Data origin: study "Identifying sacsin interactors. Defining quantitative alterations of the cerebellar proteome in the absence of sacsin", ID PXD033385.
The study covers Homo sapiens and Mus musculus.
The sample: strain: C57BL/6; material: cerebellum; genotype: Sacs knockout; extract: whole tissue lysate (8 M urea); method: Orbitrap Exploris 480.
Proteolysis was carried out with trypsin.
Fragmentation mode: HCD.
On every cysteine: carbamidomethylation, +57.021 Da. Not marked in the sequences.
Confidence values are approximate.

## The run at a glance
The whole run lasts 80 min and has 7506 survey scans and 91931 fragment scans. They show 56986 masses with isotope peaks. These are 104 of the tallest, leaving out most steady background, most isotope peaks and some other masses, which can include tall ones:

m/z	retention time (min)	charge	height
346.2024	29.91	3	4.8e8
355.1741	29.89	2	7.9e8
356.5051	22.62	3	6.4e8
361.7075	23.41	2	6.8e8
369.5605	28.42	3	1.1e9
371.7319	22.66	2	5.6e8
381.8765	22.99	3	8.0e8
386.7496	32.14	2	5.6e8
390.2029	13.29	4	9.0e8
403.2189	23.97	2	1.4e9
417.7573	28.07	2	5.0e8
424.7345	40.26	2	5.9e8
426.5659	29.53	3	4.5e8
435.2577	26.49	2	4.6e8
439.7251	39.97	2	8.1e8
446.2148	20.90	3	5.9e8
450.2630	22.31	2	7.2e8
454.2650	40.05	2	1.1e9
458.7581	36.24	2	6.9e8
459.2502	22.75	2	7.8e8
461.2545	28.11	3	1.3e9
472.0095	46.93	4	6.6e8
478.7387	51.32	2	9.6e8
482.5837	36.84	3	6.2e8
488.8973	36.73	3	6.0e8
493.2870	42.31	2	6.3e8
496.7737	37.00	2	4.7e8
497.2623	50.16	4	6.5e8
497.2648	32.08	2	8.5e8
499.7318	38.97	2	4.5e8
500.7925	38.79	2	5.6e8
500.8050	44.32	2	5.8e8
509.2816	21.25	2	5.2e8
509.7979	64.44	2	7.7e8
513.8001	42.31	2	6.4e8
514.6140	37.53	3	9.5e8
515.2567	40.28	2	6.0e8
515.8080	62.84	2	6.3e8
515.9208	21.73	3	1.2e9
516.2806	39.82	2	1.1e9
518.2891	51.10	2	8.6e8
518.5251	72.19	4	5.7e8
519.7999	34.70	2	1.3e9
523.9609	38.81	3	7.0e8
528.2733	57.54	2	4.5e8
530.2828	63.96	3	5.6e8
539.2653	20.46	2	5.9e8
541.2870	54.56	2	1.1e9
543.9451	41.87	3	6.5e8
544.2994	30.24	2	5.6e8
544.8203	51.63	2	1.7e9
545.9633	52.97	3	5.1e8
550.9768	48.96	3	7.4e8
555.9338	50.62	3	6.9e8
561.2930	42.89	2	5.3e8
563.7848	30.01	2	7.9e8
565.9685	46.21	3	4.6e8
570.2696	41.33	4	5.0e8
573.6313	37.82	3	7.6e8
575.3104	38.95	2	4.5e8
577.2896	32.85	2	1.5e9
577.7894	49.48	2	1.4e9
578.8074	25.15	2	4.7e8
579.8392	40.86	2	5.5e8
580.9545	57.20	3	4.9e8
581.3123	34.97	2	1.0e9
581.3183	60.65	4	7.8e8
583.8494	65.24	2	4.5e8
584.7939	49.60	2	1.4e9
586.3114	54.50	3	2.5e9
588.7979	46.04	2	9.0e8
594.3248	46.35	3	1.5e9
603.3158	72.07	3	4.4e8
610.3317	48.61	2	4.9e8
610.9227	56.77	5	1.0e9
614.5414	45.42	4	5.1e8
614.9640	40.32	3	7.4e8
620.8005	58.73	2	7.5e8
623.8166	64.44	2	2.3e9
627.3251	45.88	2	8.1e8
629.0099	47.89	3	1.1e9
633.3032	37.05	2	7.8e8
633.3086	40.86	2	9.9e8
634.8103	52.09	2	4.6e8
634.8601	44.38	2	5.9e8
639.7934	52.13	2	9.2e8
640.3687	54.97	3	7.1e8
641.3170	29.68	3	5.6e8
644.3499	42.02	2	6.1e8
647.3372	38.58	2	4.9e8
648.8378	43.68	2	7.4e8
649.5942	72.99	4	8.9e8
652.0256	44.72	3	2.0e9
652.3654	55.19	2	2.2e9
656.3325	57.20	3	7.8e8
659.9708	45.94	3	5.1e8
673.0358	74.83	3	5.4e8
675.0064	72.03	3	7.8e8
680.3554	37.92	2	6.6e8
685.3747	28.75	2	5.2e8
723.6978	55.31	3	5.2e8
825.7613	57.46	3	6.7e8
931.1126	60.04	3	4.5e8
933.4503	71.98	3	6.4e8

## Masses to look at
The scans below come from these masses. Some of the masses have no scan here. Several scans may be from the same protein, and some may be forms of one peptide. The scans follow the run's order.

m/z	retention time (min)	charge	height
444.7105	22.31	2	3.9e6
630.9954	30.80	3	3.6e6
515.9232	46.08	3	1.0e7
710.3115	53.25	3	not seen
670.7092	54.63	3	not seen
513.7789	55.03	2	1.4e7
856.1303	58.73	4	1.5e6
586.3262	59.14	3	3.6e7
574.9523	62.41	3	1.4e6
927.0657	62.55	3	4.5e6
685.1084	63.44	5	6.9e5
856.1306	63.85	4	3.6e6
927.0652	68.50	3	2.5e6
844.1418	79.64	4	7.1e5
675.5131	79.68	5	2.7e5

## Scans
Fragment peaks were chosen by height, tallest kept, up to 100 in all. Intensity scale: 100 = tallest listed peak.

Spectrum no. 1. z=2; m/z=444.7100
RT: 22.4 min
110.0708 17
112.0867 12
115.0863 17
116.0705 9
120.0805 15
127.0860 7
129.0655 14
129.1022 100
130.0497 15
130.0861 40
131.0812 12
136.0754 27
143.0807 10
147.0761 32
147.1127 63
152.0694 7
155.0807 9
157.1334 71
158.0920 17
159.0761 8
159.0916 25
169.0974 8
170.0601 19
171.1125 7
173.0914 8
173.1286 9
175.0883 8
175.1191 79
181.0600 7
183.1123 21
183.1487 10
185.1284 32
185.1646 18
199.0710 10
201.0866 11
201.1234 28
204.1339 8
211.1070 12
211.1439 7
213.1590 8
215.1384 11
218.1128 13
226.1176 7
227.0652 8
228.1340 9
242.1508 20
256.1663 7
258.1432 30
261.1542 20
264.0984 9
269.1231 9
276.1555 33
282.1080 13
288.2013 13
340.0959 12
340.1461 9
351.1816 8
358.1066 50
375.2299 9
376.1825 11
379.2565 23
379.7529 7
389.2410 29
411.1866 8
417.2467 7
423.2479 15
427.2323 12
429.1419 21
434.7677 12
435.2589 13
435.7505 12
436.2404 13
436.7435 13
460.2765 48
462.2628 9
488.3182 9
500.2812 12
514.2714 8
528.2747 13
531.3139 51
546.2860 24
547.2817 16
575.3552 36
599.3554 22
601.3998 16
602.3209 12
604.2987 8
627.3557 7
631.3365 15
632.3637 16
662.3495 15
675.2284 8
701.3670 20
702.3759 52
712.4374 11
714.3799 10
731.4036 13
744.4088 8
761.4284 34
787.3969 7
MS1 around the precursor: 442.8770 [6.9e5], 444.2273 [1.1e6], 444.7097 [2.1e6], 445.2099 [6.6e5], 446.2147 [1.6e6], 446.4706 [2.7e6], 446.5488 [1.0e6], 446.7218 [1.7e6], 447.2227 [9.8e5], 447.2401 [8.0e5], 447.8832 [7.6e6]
Fragment annotation:
- 129.10: y1-H2O
- 147.11: y1
- 531.31: y5
- 358.11: b3
- 460.28: y4
- 130.09: y1-NH3
- 276.16: y2
- 258.14: y2-H2O
- 389.24: y3
- 429.14: b4
- 662.35: y6
- 340.10: b3-H2O
- 199.07: a2
- 227.07: b2
- 256.17: int. AAL
Assignment: ED[Dehydrated]MAALEK, probability 45%; else E[Dehydrated]DMAALEK, probability 45%
Too few site-determining ions to place the modification firmly.
Source protein: Tubulin alpha-1B chain (Tuba1b, P05213) (or a close relative)

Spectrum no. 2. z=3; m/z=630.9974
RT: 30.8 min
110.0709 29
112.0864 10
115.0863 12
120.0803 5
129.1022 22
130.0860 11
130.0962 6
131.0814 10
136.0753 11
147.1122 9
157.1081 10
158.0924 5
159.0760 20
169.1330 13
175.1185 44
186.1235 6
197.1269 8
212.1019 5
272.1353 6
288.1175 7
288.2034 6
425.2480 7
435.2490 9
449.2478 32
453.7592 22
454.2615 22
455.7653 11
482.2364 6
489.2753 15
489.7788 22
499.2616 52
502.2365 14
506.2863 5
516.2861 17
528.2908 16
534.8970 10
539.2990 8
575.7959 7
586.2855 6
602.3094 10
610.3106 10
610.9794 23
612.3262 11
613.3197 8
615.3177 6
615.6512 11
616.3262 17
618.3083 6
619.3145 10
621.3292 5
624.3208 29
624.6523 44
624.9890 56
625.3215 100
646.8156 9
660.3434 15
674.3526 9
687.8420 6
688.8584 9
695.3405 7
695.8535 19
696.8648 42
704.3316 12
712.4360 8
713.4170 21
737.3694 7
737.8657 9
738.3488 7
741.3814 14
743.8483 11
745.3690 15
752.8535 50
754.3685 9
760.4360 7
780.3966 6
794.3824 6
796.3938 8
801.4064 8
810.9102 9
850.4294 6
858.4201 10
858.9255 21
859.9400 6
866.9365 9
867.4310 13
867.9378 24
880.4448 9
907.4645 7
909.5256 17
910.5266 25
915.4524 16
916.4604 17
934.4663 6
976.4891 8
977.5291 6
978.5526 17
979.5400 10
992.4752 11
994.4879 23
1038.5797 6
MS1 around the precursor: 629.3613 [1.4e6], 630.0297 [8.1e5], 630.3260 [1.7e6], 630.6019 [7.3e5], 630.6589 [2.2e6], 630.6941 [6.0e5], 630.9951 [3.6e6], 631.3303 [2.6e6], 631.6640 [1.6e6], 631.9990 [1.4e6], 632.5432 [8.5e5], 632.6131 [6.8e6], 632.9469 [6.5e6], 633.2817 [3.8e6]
Fragment annotation:
- 625.32: prec-NH3(3+)
- 624.99: prec-H2O(3+)
- 499.26: b4
- 175.12: y1
- 696.86: y11(2+)
- 449.25: b7(2+)
- 867.94: y14(2+)
- 994.49: y8
- 858.93: b14(2+)
- 516.29: y4
- 745.37: b12(2+)
- 741.38: b6
- 136.08: imm. Y
- 112.09: imm. R-NH3
- 157.11: y1-H2O
- 880.44: b7-NH3
- 810.91: y13(2+)
- 754.37: y12(2+)
- 976.49: y8-H2O
- 575.80: y9(2+)
- 272.14: y2-NH3
- 850.43: b14-NH3(2+)
- 780.40: y6
- 482.24: b4-NH3
- 158.09: y1-NH3
Assignment: RNLDIERP[Oxidation]TYTNLNR, probability 70%
Source protein: Tubulin alpha-1B chain (Tuba1b, P05213) (or a close relative), if the peptide is right

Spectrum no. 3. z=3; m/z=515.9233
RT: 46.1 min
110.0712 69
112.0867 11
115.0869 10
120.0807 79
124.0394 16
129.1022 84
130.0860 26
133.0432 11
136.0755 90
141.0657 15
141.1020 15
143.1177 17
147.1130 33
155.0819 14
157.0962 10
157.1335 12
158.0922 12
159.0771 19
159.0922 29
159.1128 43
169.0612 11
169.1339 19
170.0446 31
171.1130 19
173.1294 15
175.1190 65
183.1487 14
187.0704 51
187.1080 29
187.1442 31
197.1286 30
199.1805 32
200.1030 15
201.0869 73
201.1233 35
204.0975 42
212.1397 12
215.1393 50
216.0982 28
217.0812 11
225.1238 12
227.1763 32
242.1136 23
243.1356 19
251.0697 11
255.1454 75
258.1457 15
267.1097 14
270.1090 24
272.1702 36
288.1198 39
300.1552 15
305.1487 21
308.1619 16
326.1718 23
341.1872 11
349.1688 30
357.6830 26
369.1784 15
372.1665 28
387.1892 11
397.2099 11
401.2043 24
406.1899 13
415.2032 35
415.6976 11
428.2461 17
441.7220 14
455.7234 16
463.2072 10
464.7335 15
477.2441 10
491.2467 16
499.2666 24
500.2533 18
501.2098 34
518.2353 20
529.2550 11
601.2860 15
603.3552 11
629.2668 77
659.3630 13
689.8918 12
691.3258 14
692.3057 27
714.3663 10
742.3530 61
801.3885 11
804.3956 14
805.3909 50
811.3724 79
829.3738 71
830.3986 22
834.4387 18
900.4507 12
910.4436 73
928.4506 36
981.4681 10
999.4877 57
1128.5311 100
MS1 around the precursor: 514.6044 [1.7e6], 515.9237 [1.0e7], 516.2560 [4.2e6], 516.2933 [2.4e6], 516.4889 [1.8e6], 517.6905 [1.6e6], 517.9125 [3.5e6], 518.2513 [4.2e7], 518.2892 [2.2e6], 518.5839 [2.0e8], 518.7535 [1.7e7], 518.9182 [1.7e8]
Fragment annotation:
- 1128.53: b10
- 136.08: imm. Y
- 811.37: b7-H2O
- 629.27: b5
- 910.44: b8-H2O
- 829.37: b7
- 110.07: imm. H
- 742.35: b6
- 999.49: b9
- 187.07: y2-NH3
- 204.10: y2
- 288.12: y3-NH3
- 928.45: b8
- 501.21: b4
- 372.17: b3
- 401.20: y4-NH3
- 305.15: y3
- 500.25: b9(2+)
- 455.72: b8-H2O(2+)
- 491.25: b9-H2O(2+)
- 258.15: int. SVA
- 464.73: b8(2+)
- 300.16: int. VAE
- 601.29: y6-NH3
- 406.19: b7-H2O(2+)
- 900.45: a8
- 529.26: y5-H2O
- 387.19: int. SVAE
- 801.39: a7
- 981.47: b9-H2O
Assignment: AYHEQLSVAEITNA, probability 99%
Source protein: Tubulin alpha-1B chain (Tuba1b, P05213) (or a close relative)

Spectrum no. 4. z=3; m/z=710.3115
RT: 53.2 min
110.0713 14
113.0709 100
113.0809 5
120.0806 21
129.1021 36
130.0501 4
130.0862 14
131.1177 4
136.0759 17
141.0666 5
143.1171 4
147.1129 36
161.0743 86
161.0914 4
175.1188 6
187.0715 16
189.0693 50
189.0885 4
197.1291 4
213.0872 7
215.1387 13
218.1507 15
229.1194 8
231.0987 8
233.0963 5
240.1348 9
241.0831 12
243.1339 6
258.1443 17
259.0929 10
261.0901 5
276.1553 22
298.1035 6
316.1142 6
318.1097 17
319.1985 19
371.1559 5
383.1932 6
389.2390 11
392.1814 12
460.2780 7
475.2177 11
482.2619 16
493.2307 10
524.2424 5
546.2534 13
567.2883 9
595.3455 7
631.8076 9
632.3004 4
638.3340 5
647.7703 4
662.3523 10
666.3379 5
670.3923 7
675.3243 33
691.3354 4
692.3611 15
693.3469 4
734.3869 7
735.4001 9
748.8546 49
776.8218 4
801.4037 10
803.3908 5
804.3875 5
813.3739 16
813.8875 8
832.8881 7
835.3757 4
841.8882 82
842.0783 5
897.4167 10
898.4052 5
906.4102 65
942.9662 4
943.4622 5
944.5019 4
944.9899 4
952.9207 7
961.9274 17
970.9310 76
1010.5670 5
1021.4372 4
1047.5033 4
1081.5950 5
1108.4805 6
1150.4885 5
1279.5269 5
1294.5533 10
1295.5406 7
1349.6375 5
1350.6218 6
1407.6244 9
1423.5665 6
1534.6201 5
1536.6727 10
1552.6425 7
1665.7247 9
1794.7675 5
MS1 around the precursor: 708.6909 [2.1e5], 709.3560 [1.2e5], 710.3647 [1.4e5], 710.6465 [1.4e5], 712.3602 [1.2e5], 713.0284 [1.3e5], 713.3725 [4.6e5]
Fragment annotation:
- 161.07: a2
- 841.89: y15(2+)
- 970.93: y17(2+)
- 906.41: y8
- 189.07: b2
- 748.85: y13(2+)
- 147.11: y1
- 129.10: y1-H2O
- 675.32: y12(2+)
- 276.16: y2
- 120.08: imm. F
- 318.11: b3
- 258.14: y2-H2O
- 961.93: y17-H2O(2+)
- 813.37: y14(2+)
- 187.07: int. EG
- 130.09: y1-NH3
- 215.14: int. LE-CO
- 241.08: int. EE-H2O
- 389.24: y3
- 259.09: int. EE
- 662.35: y6
- 897.42: y16-H2O(2+)
- 567.29: y10(2+)
- 631.81: y11(2+)
- 1665.72: y15-NH3
- 231.10: int. EE-CO
- 460.28: y4
- 832.89: y15-H2O(2+)
- 298.10: int. EEG-H2O
- 243.13: int. LE
- 316.11: int. EEG
- 1794.77: y16-NH3
- 233.10: int. ME-CO
- 261.09: int. ME
- 1349.64: y12
Assignment: GMEEGEFSEAREDMAALEK, probability 99%
Source protein: Tubulin alpha-1B chain (Tuba1b, P05213) (or a close relative)

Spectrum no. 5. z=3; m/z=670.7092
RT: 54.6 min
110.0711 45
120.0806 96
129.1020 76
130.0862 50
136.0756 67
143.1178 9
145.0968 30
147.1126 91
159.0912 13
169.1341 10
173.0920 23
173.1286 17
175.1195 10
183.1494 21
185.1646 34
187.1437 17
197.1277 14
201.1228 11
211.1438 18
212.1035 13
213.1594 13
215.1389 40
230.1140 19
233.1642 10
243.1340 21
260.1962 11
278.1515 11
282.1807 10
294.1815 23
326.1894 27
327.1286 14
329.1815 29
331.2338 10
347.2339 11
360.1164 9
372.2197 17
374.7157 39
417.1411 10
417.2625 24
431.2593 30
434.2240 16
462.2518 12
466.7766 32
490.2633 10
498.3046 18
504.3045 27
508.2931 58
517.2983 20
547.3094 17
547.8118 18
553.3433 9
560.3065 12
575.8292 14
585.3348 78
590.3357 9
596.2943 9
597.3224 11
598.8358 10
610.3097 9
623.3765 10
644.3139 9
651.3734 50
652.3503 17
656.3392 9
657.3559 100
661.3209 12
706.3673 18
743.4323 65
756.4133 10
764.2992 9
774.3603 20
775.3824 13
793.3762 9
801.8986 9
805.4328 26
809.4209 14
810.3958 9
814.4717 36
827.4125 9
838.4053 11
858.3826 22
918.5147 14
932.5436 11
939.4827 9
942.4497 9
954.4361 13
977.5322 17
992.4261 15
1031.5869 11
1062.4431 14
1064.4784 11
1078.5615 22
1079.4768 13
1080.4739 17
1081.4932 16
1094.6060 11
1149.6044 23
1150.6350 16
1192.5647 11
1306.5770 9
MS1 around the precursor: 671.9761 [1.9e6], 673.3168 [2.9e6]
Fragment annotation:
- 120.08: imm. F
- 147.11: y1
- 129.10: y1-H2O
- 136.08: imm. Y
- 743.43: y7
- 508.29: b9-H2O(2+)
- 130.09: y1-NH3
- 651.37: b5
- 110.07: imm. H
- 374.72: b6(2+)
- 814.47: y8
- 185.16: int. VI-CO
- 466.78: b8(2+)
- 145.10: int. AT-CO
- 431.26: b7(2+)
- 329.18: y3-H2O
- 326.19: b5(2+)
- 504.30: b4
- 173.09: int. AT
- 1149.60: y11
- 183.15: int. PL-CO
- 517.30: b9(2+)
- 211.14: int. PL
- 547.31: y5
- 977.53: y9
- 173.13: int. IS-CO
- 372.22: y7(2+)
- 434.22: y4
- 197.13: int. PV
- 213.16: int. VI
- 932.54: b8
- 201.12: int. IS
- 597.32: int. PVISAE
- 169.13: int. PV-CO
- 282.18: int. PLA
- 175.12: b3-H2O(2+)
- 623.38: a5
- 598.84: b10(2+)
Assignment: PRIHFPLATYAPVISAEK, probability 99%
Source protein: Tubulin alpha-1B chain (Tuba1b, P05213) (or a close relative)

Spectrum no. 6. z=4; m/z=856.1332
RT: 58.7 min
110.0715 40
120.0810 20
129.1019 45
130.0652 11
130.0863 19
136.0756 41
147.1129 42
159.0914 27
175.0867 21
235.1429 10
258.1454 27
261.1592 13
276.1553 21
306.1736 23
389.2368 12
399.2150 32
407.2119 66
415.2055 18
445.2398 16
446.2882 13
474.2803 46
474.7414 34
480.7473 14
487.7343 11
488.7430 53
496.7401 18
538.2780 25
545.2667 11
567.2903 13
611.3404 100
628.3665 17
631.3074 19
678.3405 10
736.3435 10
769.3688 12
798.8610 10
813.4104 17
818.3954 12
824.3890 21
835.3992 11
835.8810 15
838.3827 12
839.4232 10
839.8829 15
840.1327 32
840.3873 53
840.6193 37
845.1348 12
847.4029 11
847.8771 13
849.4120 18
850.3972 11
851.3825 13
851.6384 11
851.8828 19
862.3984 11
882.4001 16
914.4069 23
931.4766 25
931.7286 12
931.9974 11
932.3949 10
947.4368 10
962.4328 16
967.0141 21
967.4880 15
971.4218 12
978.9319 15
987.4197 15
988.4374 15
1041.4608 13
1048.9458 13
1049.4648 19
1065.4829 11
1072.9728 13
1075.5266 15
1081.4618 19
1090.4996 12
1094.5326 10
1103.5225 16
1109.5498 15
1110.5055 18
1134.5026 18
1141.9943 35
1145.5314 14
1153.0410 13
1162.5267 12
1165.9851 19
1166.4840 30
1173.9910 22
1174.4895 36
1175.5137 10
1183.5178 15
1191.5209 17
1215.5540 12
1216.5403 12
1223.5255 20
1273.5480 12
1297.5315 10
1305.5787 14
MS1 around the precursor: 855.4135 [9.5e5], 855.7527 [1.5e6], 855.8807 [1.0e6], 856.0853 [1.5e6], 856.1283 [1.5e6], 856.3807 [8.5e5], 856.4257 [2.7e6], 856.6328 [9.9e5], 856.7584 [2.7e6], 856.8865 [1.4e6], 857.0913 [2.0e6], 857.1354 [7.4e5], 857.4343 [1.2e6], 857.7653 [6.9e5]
Fragment annotation:
- 611.34: b5
- 840.39: prec-CH4SO(4+)+i
- 474.28: b4
- 129.10: y1-H2O
- 147.11: y1
- 136.08: imm. Y
- 110.07: imm. H
- 840.13: prec-CH4SO(4+)
- 1166.48: y21(2+)+i
- 159.09: imm. W
- 258.15: y2-H2O
- 914.41: y16(2+)
- 306.17: b5(2+)
- 276.16: y2
- 120.08: imm. F
- 851.88: prec-NH3(4+)
- 1165.99: y21(2+)
- 1049.46: b27(3+)
- 130.09: y1-NH3
- 496.74: b7(2+)
- 415.21: b6(2+)
- 978.93: y17(2+)
- 1072.97: y19(2+)
- 446.29: a4
- 389.24: y3
- 487.73: b7-H2O(2+)
- 851.64: prec-H2O(4+)
- 1065.48: y27(3+)
- 678.34: y6
Assignment: RAFVHW[Dioxidation]YVGEGMEEGEFSEAREDM[Oxidation]AALEK, probability 35%
Source protein: Tubulin alpha-1B chain (Tuba1b, P05213) (or a close relative), if the peptide is right

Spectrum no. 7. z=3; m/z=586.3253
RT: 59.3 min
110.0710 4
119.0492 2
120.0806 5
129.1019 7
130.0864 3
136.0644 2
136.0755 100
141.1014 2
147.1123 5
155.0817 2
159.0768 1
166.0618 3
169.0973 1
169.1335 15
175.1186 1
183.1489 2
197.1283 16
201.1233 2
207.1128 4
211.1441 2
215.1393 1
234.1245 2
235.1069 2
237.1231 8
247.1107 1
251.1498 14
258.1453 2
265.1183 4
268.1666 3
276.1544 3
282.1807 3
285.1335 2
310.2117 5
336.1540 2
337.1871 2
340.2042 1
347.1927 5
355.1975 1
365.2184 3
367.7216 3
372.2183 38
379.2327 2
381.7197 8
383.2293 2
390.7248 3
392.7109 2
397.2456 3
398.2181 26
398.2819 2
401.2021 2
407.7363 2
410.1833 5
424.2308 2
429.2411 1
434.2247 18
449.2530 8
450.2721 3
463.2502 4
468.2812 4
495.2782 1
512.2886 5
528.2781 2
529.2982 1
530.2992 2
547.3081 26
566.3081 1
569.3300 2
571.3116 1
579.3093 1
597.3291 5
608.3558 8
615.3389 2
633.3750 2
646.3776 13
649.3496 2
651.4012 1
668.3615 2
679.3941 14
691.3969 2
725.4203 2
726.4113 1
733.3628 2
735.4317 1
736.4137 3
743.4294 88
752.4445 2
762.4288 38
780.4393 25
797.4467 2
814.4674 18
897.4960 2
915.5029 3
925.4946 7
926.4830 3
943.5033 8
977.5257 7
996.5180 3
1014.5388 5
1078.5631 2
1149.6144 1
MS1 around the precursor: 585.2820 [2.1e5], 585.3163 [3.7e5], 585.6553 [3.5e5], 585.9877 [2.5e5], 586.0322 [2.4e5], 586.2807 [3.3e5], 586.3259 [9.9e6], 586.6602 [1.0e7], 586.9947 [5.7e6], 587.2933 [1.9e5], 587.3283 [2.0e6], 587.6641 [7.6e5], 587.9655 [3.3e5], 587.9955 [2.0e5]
Relative to scan 5, this peptide measures about 253.15 Da lighter. Shared peaks include that scan's y1, y4, y5, y7, y7(2+), y8, y9 and y11. Shifted by that mass, divided by the ion's charge: scan 5's b4 to 251.15 (b2 here), b5 to 398.22 (b3 here), b8 to 679.39 (b6 here), b9(2+) to 390.72 (b7(2+) here).
Fragment annotation:
- 136.08: imm. Y
- 743.43: y7
- 372.22: y7(2+)
- 762.43: b7-H2O
- 398.22: b3
- 547.31: y5
- 780.44: b7
- 814.47: y8
- 434.22: y4
- 197.13: int. PV
- 169.13: int. PV-CO
- 679.39: b6
- 251.15: b2
- 646.38: y6
- 943.50: b8
- 608.36: b5
- 381.72: b7-H2O(2+)
- 237.12: int. TY-CO
- 129.10: y1-H2O
- 925.49: b8-H2O
- 977.53: y9
- 347.19: y3
- 147.11: y1
- 310.21: int. PVI
- 120.08: imm. F
- 1014.54: b9
- 463.25: b8-H2O(2+)
- 265.12: int. TY
- 207.11: int. YA-CO
- 110.07: imm. H
- 468.28: int. PVISA
- 397.25: int. PVIS
- 268.17: int. APV
- 390.72: b7(2+)
- 130.09: y1-NH3
- 282.18: int. PLA
- 915.50: a8
- 276.15: y2
- 183.15: int. PL-CO
- 401.20: int. ISAE
- 258.15: y2-H2O
- 725.42: y7-H2O
- 285.13: int. HF
- 407.74: y8(2+)
- 752.44: a7
- 211.14: int. PL
- 235.11: int. YA
- 797.45: y8-NH3
- 201.12: int. IS
- 383.23: int. PLAT
- 336.15: int. ATY
- 141.10: int. AP-CO
- 651.40: a6
- 529.30: y5-H2O
- 159.08: int. SA
- 1149.61: y11
- 566.31: y11-H2O(2+)
- 169.10: int. AP
Assignment: IHFPLATYAPVISAEK, probability 99%
Source protein: Tubulin alpha-1B chain (Tuba1b, P05213) (or a close relative)

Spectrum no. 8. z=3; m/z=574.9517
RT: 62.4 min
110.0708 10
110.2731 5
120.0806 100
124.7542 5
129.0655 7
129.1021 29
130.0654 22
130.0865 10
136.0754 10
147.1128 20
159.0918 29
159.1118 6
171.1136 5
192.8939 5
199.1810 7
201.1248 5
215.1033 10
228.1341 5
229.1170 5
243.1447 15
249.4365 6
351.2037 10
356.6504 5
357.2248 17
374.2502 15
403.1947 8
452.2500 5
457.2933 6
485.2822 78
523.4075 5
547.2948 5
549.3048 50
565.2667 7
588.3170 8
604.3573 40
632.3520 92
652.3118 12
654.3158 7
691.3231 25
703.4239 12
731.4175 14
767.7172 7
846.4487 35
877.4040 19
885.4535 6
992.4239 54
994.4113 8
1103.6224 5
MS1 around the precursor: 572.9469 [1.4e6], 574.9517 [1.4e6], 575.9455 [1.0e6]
Fragment annotation: none made
Assignment: not identified

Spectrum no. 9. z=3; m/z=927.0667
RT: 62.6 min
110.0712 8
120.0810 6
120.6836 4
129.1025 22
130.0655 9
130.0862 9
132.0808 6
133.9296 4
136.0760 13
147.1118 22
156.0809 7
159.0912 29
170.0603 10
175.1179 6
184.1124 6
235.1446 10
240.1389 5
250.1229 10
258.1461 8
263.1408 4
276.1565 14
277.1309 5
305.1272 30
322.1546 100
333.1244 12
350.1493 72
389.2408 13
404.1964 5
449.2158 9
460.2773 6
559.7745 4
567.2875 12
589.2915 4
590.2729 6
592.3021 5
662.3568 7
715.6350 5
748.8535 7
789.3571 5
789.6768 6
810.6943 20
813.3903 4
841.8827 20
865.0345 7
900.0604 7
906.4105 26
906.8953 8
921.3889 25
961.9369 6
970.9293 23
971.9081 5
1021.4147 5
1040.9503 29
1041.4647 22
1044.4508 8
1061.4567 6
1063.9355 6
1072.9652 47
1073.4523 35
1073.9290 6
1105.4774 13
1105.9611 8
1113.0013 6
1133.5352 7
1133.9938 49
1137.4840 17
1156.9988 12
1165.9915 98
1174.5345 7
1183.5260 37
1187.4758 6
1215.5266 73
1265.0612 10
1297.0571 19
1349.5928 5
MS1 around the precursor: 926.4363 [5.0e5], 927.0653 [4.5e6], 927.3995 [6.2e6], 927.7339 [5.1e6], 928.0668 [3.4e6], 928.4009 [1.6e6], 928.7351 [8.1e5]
Relative to scan 4, this peptide measures about 650.27 Da heavier. Recurring here: scan 4's y4, y6, y8, y10(2+), y13(2+), y14(2+), y15(2+) and y17(2+).
Fragment annotation:
- 322.15: a2
- 1165.99: y21(2+)
- 1215.53: y22(2+)
- 350.15: b2
- 1133.99: y21-CH4SO(2+)
- 1072.97: y19(2+)
- 1183.53: y22-CH4SO(2+)
- 159.09: imm. W
- 906.41: y8
- 921.39: prec-NH3(3+)
- 970.93: y17(2+)
- 129.10: y1-H2O
- 147.11: y1
- 841.88: y15(2+)
- 1297.06: y23(2+)
- 1137.48: y20(2+)
- 276.16: y2
- 389.24: y3
- 136.08: imm. Y
- 1105.48: y20-CH4SO(2+)
- 567.29: y10(2+)
- 1157.00: y21-H2O(2+)
- 235.14: int. YV-CO
- 1265.06: y23-CH4SO(2+)
- 449.22: b3
- 130.09: y1-NH3
- 258.15: y2-H2O
- 1044.45: y18(2+)
- 748.85: y13(2+)
- 662.36: y6
- 1187.48: b21-NH3(2+)
- 460.28: y4
- 120.08: imm. F
- 1063.94: y19-H2O(2+)
- 961.94: y17-H2O(2+)
- 813.39: y14(2+)
- 263.14: int. YV
Assignment: WYVGEGM[Oxidation]EEGEFSEAREDMAALEK, probability 99%
Source protein: Tubulin alpha-1B chain (Tuba1b, P05213) (or a close relative)

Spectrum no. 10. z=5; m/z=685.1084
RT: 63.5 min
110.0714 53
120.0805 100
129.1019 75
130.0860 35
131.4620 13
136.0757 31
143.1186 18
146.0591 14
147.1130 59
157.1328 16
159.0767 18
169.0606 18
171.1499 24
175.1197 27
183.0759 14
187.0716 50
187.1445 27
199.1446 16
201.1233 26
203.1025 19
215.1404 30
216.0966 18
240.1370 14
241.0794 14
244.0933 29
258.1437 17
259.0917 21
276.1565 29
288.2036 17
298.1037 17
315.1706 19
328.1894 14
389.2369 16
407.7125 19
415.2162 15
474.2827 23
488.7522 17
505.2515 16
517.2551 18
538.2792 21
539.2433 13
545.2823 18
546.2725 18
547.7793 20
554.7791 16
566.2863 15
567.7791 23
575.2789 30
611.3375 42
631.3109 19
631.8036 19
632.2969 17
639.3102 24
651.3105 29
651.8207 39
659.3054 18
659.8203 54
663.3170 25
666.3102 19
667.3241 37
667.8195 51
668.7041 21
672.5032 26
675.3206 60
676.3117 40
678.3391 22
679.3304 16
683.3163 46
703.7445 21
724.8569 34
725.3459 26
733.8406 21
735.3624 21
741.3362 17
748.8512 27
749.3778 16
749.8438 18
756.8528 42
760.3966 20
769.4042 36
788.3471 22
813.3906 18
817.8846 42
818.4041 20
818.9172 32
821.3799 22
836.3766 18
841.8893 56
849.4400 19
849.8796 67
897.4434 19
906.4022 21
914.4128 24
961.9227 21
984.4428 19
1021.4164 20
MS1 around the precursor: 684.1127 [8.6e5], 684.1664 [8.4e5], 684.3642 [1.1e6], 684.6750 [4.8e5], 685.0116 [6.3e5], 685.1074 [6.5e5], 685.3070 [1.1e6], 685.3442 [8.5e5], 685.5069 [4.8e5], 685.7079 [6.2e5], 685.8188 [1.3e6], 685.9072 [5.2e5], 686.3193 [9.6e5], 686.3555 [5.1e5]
Fragment annotation:
- 120.08: imm. F
- 129.10: y1-H2O
- 849.88: y15(2+)
- 147.11: y1
- 110.07: imm. H
- 667.82: b11(2+)
- 683.32: y12(2+)
- 611.34: b5
- 756.85: y13(2+)
- 817.88: y15-CH4SO(2+)
- 130.09: y1-NH3
- 724.86: y13-CH4SO(2+)
- 136.08: imm. Y
- 575.28: y10(2+)
- 276.16: y2
- 244.09: int. GEG
- 639.31: b10(2+)
- 914.41: y16(2+)
- 474.28: b4
- 821.38: y14(2+)
- 678.34: y6
- 546.27: b8(2+)
- 659.31: b11-NH3(2+)
- 258.14: y2-H2O
- 389.24: y3
- 415.22: b6(2+)
- 566.29: y10-H2O(2+)
Assignment: RAFVHW[Dioxidation]YVGEGMEEGEFSEAREDM[Oxidation]AALEK, probability 45%; else RAFVHW[Dioxidation]YVGEGM[Oxidation]EEGEFSEAREDMAALEK, probability 45%
Too few site-determining ions to place the modification firmly.
Source protein: Tubulin alpha-1B chain (Tuba1b, P05213) (or a close relative)

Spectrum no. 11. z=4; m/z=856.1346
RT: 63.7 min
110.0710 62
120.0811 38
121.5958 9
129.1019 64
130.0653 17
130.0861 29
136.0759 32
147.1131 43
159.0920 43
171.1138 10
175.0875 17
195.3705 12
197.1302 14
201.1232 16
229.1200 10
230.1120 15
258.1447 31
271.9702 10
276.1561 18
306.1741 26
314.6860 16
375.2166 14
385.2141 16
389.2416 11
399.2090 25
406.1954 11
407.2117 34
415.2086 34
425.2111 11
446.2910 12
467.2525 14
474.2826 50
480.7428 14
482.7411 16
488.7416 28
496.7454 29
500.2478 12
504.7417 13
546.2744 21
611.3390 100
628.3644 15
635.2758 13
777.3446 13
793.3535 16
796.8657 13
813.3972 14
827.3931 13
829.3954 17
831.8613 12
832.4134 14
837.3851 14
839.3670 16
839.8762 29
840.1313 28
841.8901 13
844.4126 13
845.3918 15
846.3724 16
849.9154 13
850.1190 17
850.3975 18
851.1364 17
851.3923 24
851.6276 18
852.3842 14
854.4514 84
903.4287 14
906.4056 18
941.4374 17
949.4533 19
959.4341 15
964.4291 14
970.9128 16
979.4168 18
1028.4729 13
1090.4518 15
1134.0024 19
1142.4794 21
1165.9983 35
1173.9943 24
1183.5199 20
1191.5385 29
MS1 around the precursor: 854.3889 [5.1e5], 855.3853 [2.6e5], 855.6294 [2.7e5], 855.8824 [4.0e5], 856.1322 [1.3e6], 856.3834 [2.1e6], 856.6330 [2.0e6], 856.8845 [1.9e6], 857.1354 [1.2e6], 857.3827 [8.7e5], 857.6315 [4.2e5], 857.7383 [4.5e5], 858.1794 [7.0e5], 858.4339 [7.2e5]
Fragment annotation:
- 611.34: b5
- 129.10: y1-H2O
- 110.07: imm. H
- 474.28: b4
- 147.11: y1
- 159.09: imm. W
- 120.08: imm. F
- 1166.00: y21(2+)
- 415.21: b6(2+)
- 136.08: imm. Y
- 258.14: y2-H2O
- 496.75: b7(2+)
- 130.09: y1-NH3
- 840.13: prec-CH4SO(4+)
- 306.17: b5(2+)
- 546.27: b8(2+)
- 276.16: y2
- 851.63: prec-H2O(4+)
- 906.41: y16(2+)
- 829.40: b6
- 970.91: y17(2+)
- 839.37: b21(3+)
- 375.22: b3
- 796.87: b13-H2O(2+)
- 841.89: y15(2+)
- 446.29: a4
- 389.24: y3
Assignment: RAFVHW[Dioxidation]YVGEGM[Oxidation]EEGEFSEAREDMAALEK, probability 40%
Source protein: Tubulin alpha-1B chain (Tuba1b, P05213) (or a close relative), if the peptide is right

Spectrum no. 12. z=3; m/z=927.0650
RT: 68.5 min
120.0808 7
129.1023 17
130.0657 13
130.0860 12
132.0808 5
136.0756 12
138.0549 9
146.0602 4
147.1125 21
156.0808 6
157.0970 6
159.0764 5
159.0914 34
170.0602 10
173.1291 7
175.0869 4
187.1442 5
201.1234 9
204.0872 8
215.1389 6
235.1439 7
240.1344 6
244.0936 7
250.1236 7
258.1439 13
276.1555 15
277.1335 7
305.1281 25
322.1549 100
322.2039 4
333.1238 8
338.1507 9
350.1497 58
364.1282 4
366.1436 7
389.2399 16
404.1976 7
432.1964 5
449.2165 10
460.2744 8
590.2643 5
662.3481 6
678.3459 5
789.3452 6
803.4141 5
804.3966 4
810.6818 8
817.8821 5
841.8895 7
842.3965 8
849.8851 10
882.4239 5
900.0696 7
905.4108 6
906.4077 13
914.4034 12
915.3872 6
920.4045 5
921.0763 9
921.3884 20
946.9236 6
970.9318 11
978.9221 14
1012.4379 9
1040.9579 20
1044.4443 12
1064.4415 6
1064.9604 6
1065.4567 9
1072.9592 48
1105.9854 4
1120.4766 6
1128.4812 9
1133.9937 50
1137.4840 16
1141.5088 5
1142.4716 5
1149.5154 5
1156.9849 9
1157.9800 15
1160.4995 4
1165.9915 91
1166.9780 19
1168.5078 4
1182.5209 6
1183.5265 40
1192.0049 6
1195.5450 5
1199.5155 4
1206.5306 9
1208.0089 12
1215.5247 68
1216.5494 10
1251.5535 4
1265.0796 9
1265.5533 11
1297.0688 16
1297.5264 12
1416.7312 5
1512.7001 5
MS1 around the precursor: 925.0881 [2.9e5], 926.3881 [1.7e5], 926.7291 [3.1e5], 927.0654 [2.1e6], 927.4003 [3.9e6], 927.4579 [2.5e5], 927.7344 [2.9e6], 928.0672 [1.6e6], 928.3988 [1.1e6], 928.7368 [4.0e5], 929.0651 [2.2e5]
Same precursor as scan 9, but 6 min later. A modification may sit on another residue here, which would move the fragments between the two sites. Shared peaks include scan 9's y3, y4, y18(2+), y19(2+), y20(2+), y21(2+), y22(2+) and y23(2+).
Fragment annotation:
- 322.15: a2
- 1165.99: y21(2+)
- 1215.52: y22(2+)
- 350.15: b2
- 1133.99: y21-CH4SO(2+)
- 1072.96: y19(2+)
- 1183.53: y22-CH4SO(2+)
- 159.09: imm. W
- 147.11: y1
- 921.39: prec-NH3(3+)
- 1040.96: y19-CH4SO(2+)
- 129.10: y1-H2O
- 1137.48: y20(2+)
- 1297.07: y23(2+)
- 389.24: y3
- 276.16: y2
- 978.92: y17(2+)
- 130.07: y2-NH3(2+)
- 258.14: y2-H2O
- 136.08: imm. Y
- 914.40: y16(2+)
- 1044.44: y18(2+)
- 130.09: y1-NH3
- 449.22: b3
- 849.89: y15(2+)
- 1128.48: y20-H2O(2+)
- 1206.53: y22-H2O(2+)
- 1156.98: y21-H2O(2+)
- 460.27: y4
- 810.68: y22(3+)
- 244.09: int. GEG
- 120.08: imm. F
- 946.92: y17-CH4SO(2+)
- 1064.44: y19-NH3(2+)
- 905.41: y16-H2O(2+)
- 157.10: int. VG
- 678.35: y6
- 817.88: y15-CH4SO(2+)
- 1512.70: y13
Assignment: WYVGEGMEEGEFSEAREDM[Oxidation]AALEK, probability 99%
Source protein: Tubulin alpha-1B chain (Tuba1b, P05213) (or a close relative)

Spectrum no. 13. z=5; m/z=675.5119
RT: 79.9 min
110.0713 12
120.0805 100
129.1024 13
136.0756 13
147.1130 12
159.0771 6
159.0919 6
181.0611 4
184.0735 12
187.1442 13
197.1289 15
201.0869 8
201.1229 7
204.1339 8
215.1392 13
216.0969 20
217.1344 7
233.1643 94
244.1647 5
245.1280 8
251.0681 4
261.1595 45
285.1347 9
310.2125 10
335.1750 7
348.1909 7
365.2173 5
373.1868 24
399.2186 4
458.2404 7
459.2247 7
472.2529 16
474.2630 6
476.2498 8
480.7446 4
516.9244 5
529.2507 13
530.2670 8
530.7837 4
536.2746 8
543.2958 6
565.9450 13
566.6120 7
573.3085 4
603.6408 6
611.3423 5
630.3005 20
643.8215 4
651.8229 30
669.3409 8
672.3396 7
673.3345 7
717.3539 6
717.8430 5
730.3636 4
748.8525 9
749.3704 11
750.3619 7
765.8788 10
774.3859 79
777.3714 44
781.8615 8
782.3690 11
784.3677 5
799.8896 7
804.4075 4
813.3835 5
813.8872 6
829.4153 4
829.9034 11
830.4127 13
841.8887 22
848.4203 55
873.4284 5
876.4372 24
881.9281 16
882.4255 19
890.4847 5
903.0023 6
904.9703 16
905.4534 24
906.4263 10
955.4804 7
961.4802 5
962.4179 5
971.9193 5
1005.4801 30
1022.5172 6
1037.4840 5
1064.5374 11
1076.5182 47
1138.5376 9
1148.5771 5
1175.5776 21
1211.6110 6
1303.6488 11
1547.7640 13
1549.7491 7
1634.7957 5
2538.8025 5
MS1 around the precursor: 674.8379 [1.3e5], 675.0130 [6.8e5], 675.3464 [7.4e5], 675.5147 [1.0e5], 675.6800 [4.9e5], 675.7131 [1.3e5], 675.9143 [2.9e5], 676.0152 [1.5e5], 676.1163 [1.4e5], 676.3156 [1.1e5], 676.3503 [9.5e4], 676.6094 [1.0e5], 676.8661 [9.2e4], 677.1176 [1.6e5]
Compared with scan 4, this peptide measures about 1244.61 Da heavier. The peaks in common include scan 4's y1, y8, y13(2+), y14(2+) and y15(2+).
Fragment annotation:
- 120.08: imm. F
- 777.37: y7
- 651.82: b11(2+)
- 841.89: y15(2+)
- 136.08: imm. Y
- 129.10: y1-H2O
- 110.07: imm. H
- 147.11: y1
- 782.37: b13(2+)+i
- 906.43: y8
- 748.85: y13(2+)
- 781.86: b13(2+)
- 717.35: b12(2+)
- 813.89: y14(2+)+i
- 159.09: imm. W
- 611.34: b5
- 813.38: y14(2+)
- 962.42: y17-NH3(2+)
- 399.22: b6(2+)
- 480.74: b7(2+)
Assignment: RAFVHWYVGEGMEEGEFSEAREDMAALEK, probability 90%
Source protein: Tubulin alpha-1B chain (Tuba1b, P05213) (or a close relative)
Likely also present: FLSQPFQVAEVFTGHMGK (3+, m/z 675.01): y2 204.13, b2 261.16, y3 335.18, b3 348.19, b4 476.25, y6 630.30, y8 876.44, y9 1005.48, y10 1076.52, y12 1303.65, y14 1547.76

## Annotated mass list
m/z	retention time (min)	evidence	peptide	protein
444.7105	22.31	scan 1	ED[Dehydrated]MAALEK (site uncertain)	Tuba1b (or a close relative)
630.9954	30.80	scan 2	RNLDIERP[Oxidation]TYTNLNR (uncertain)	Tuba1b (or a close relative), if the peptide is right
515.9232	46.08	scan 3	AYHEQLSVAEITNA	Tuba1b (or a close relative)
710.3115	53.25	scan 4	GMEEGEFSEAREDMAALEK	Tuba1b (or a close relative)
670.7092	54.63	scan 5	PRIHFPLATYAPVISAEK	Tuba1b (or a close relative)
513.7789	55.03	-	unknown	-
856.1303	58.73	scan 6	RAFVHW[Dioxidation]YVGEGMEEGEFSEAREDM[Oxidation]AALEK (only a guess)	Tuba1b (or a close relative), if the peptide is right
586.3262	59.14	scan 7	IHFPLATYAPVISAEK	Tuba1b (or a close relative)
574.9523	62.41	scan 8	unknown	-
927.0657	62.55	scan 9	WYVGEGM[Oxidation]EEGEFSEAREDMAALEK	Tuba1b (or a close relative)
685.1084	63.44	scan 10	RAFVHW[Dioxidation]YVGEGMEEGEFSEAREDM[Oxidation]AALEK (site uncertain)	Tuba1b (or a close relative)
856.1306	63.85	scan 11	RAFVHW[Dioxidation]YVGEGM[Oxidation]EEGEFSEAREDMAALEK (only a guess)	Tuba1b (or a close relative), if the peptide is right
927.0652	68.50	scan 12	WYVGEGMEEGEFSEAREDM[Oxidation]AALEK	Tuba1b (or a close relative)
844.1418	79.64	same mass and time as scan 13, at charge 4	RAFVHWYVGEGMEEGEFSEAREDMAALEK	Tuba1b (or a close relative)
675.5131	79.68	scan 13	RAFVHWYVGEGMEEGEFSEAREDMAALEK	Tuba1b (or a close relative)

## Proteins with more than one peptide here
- Scans 1, 3, 4, 5, 7, 9, 10, 12 and 13: 7 peptides of Tubulin alpha-1B chain (Tuba1b, P05213). These scans cover residues 263-294 and 402-430 of its 451 residues. Each could also come from a close relative. Scans 2, 6 and 11 may belong here too.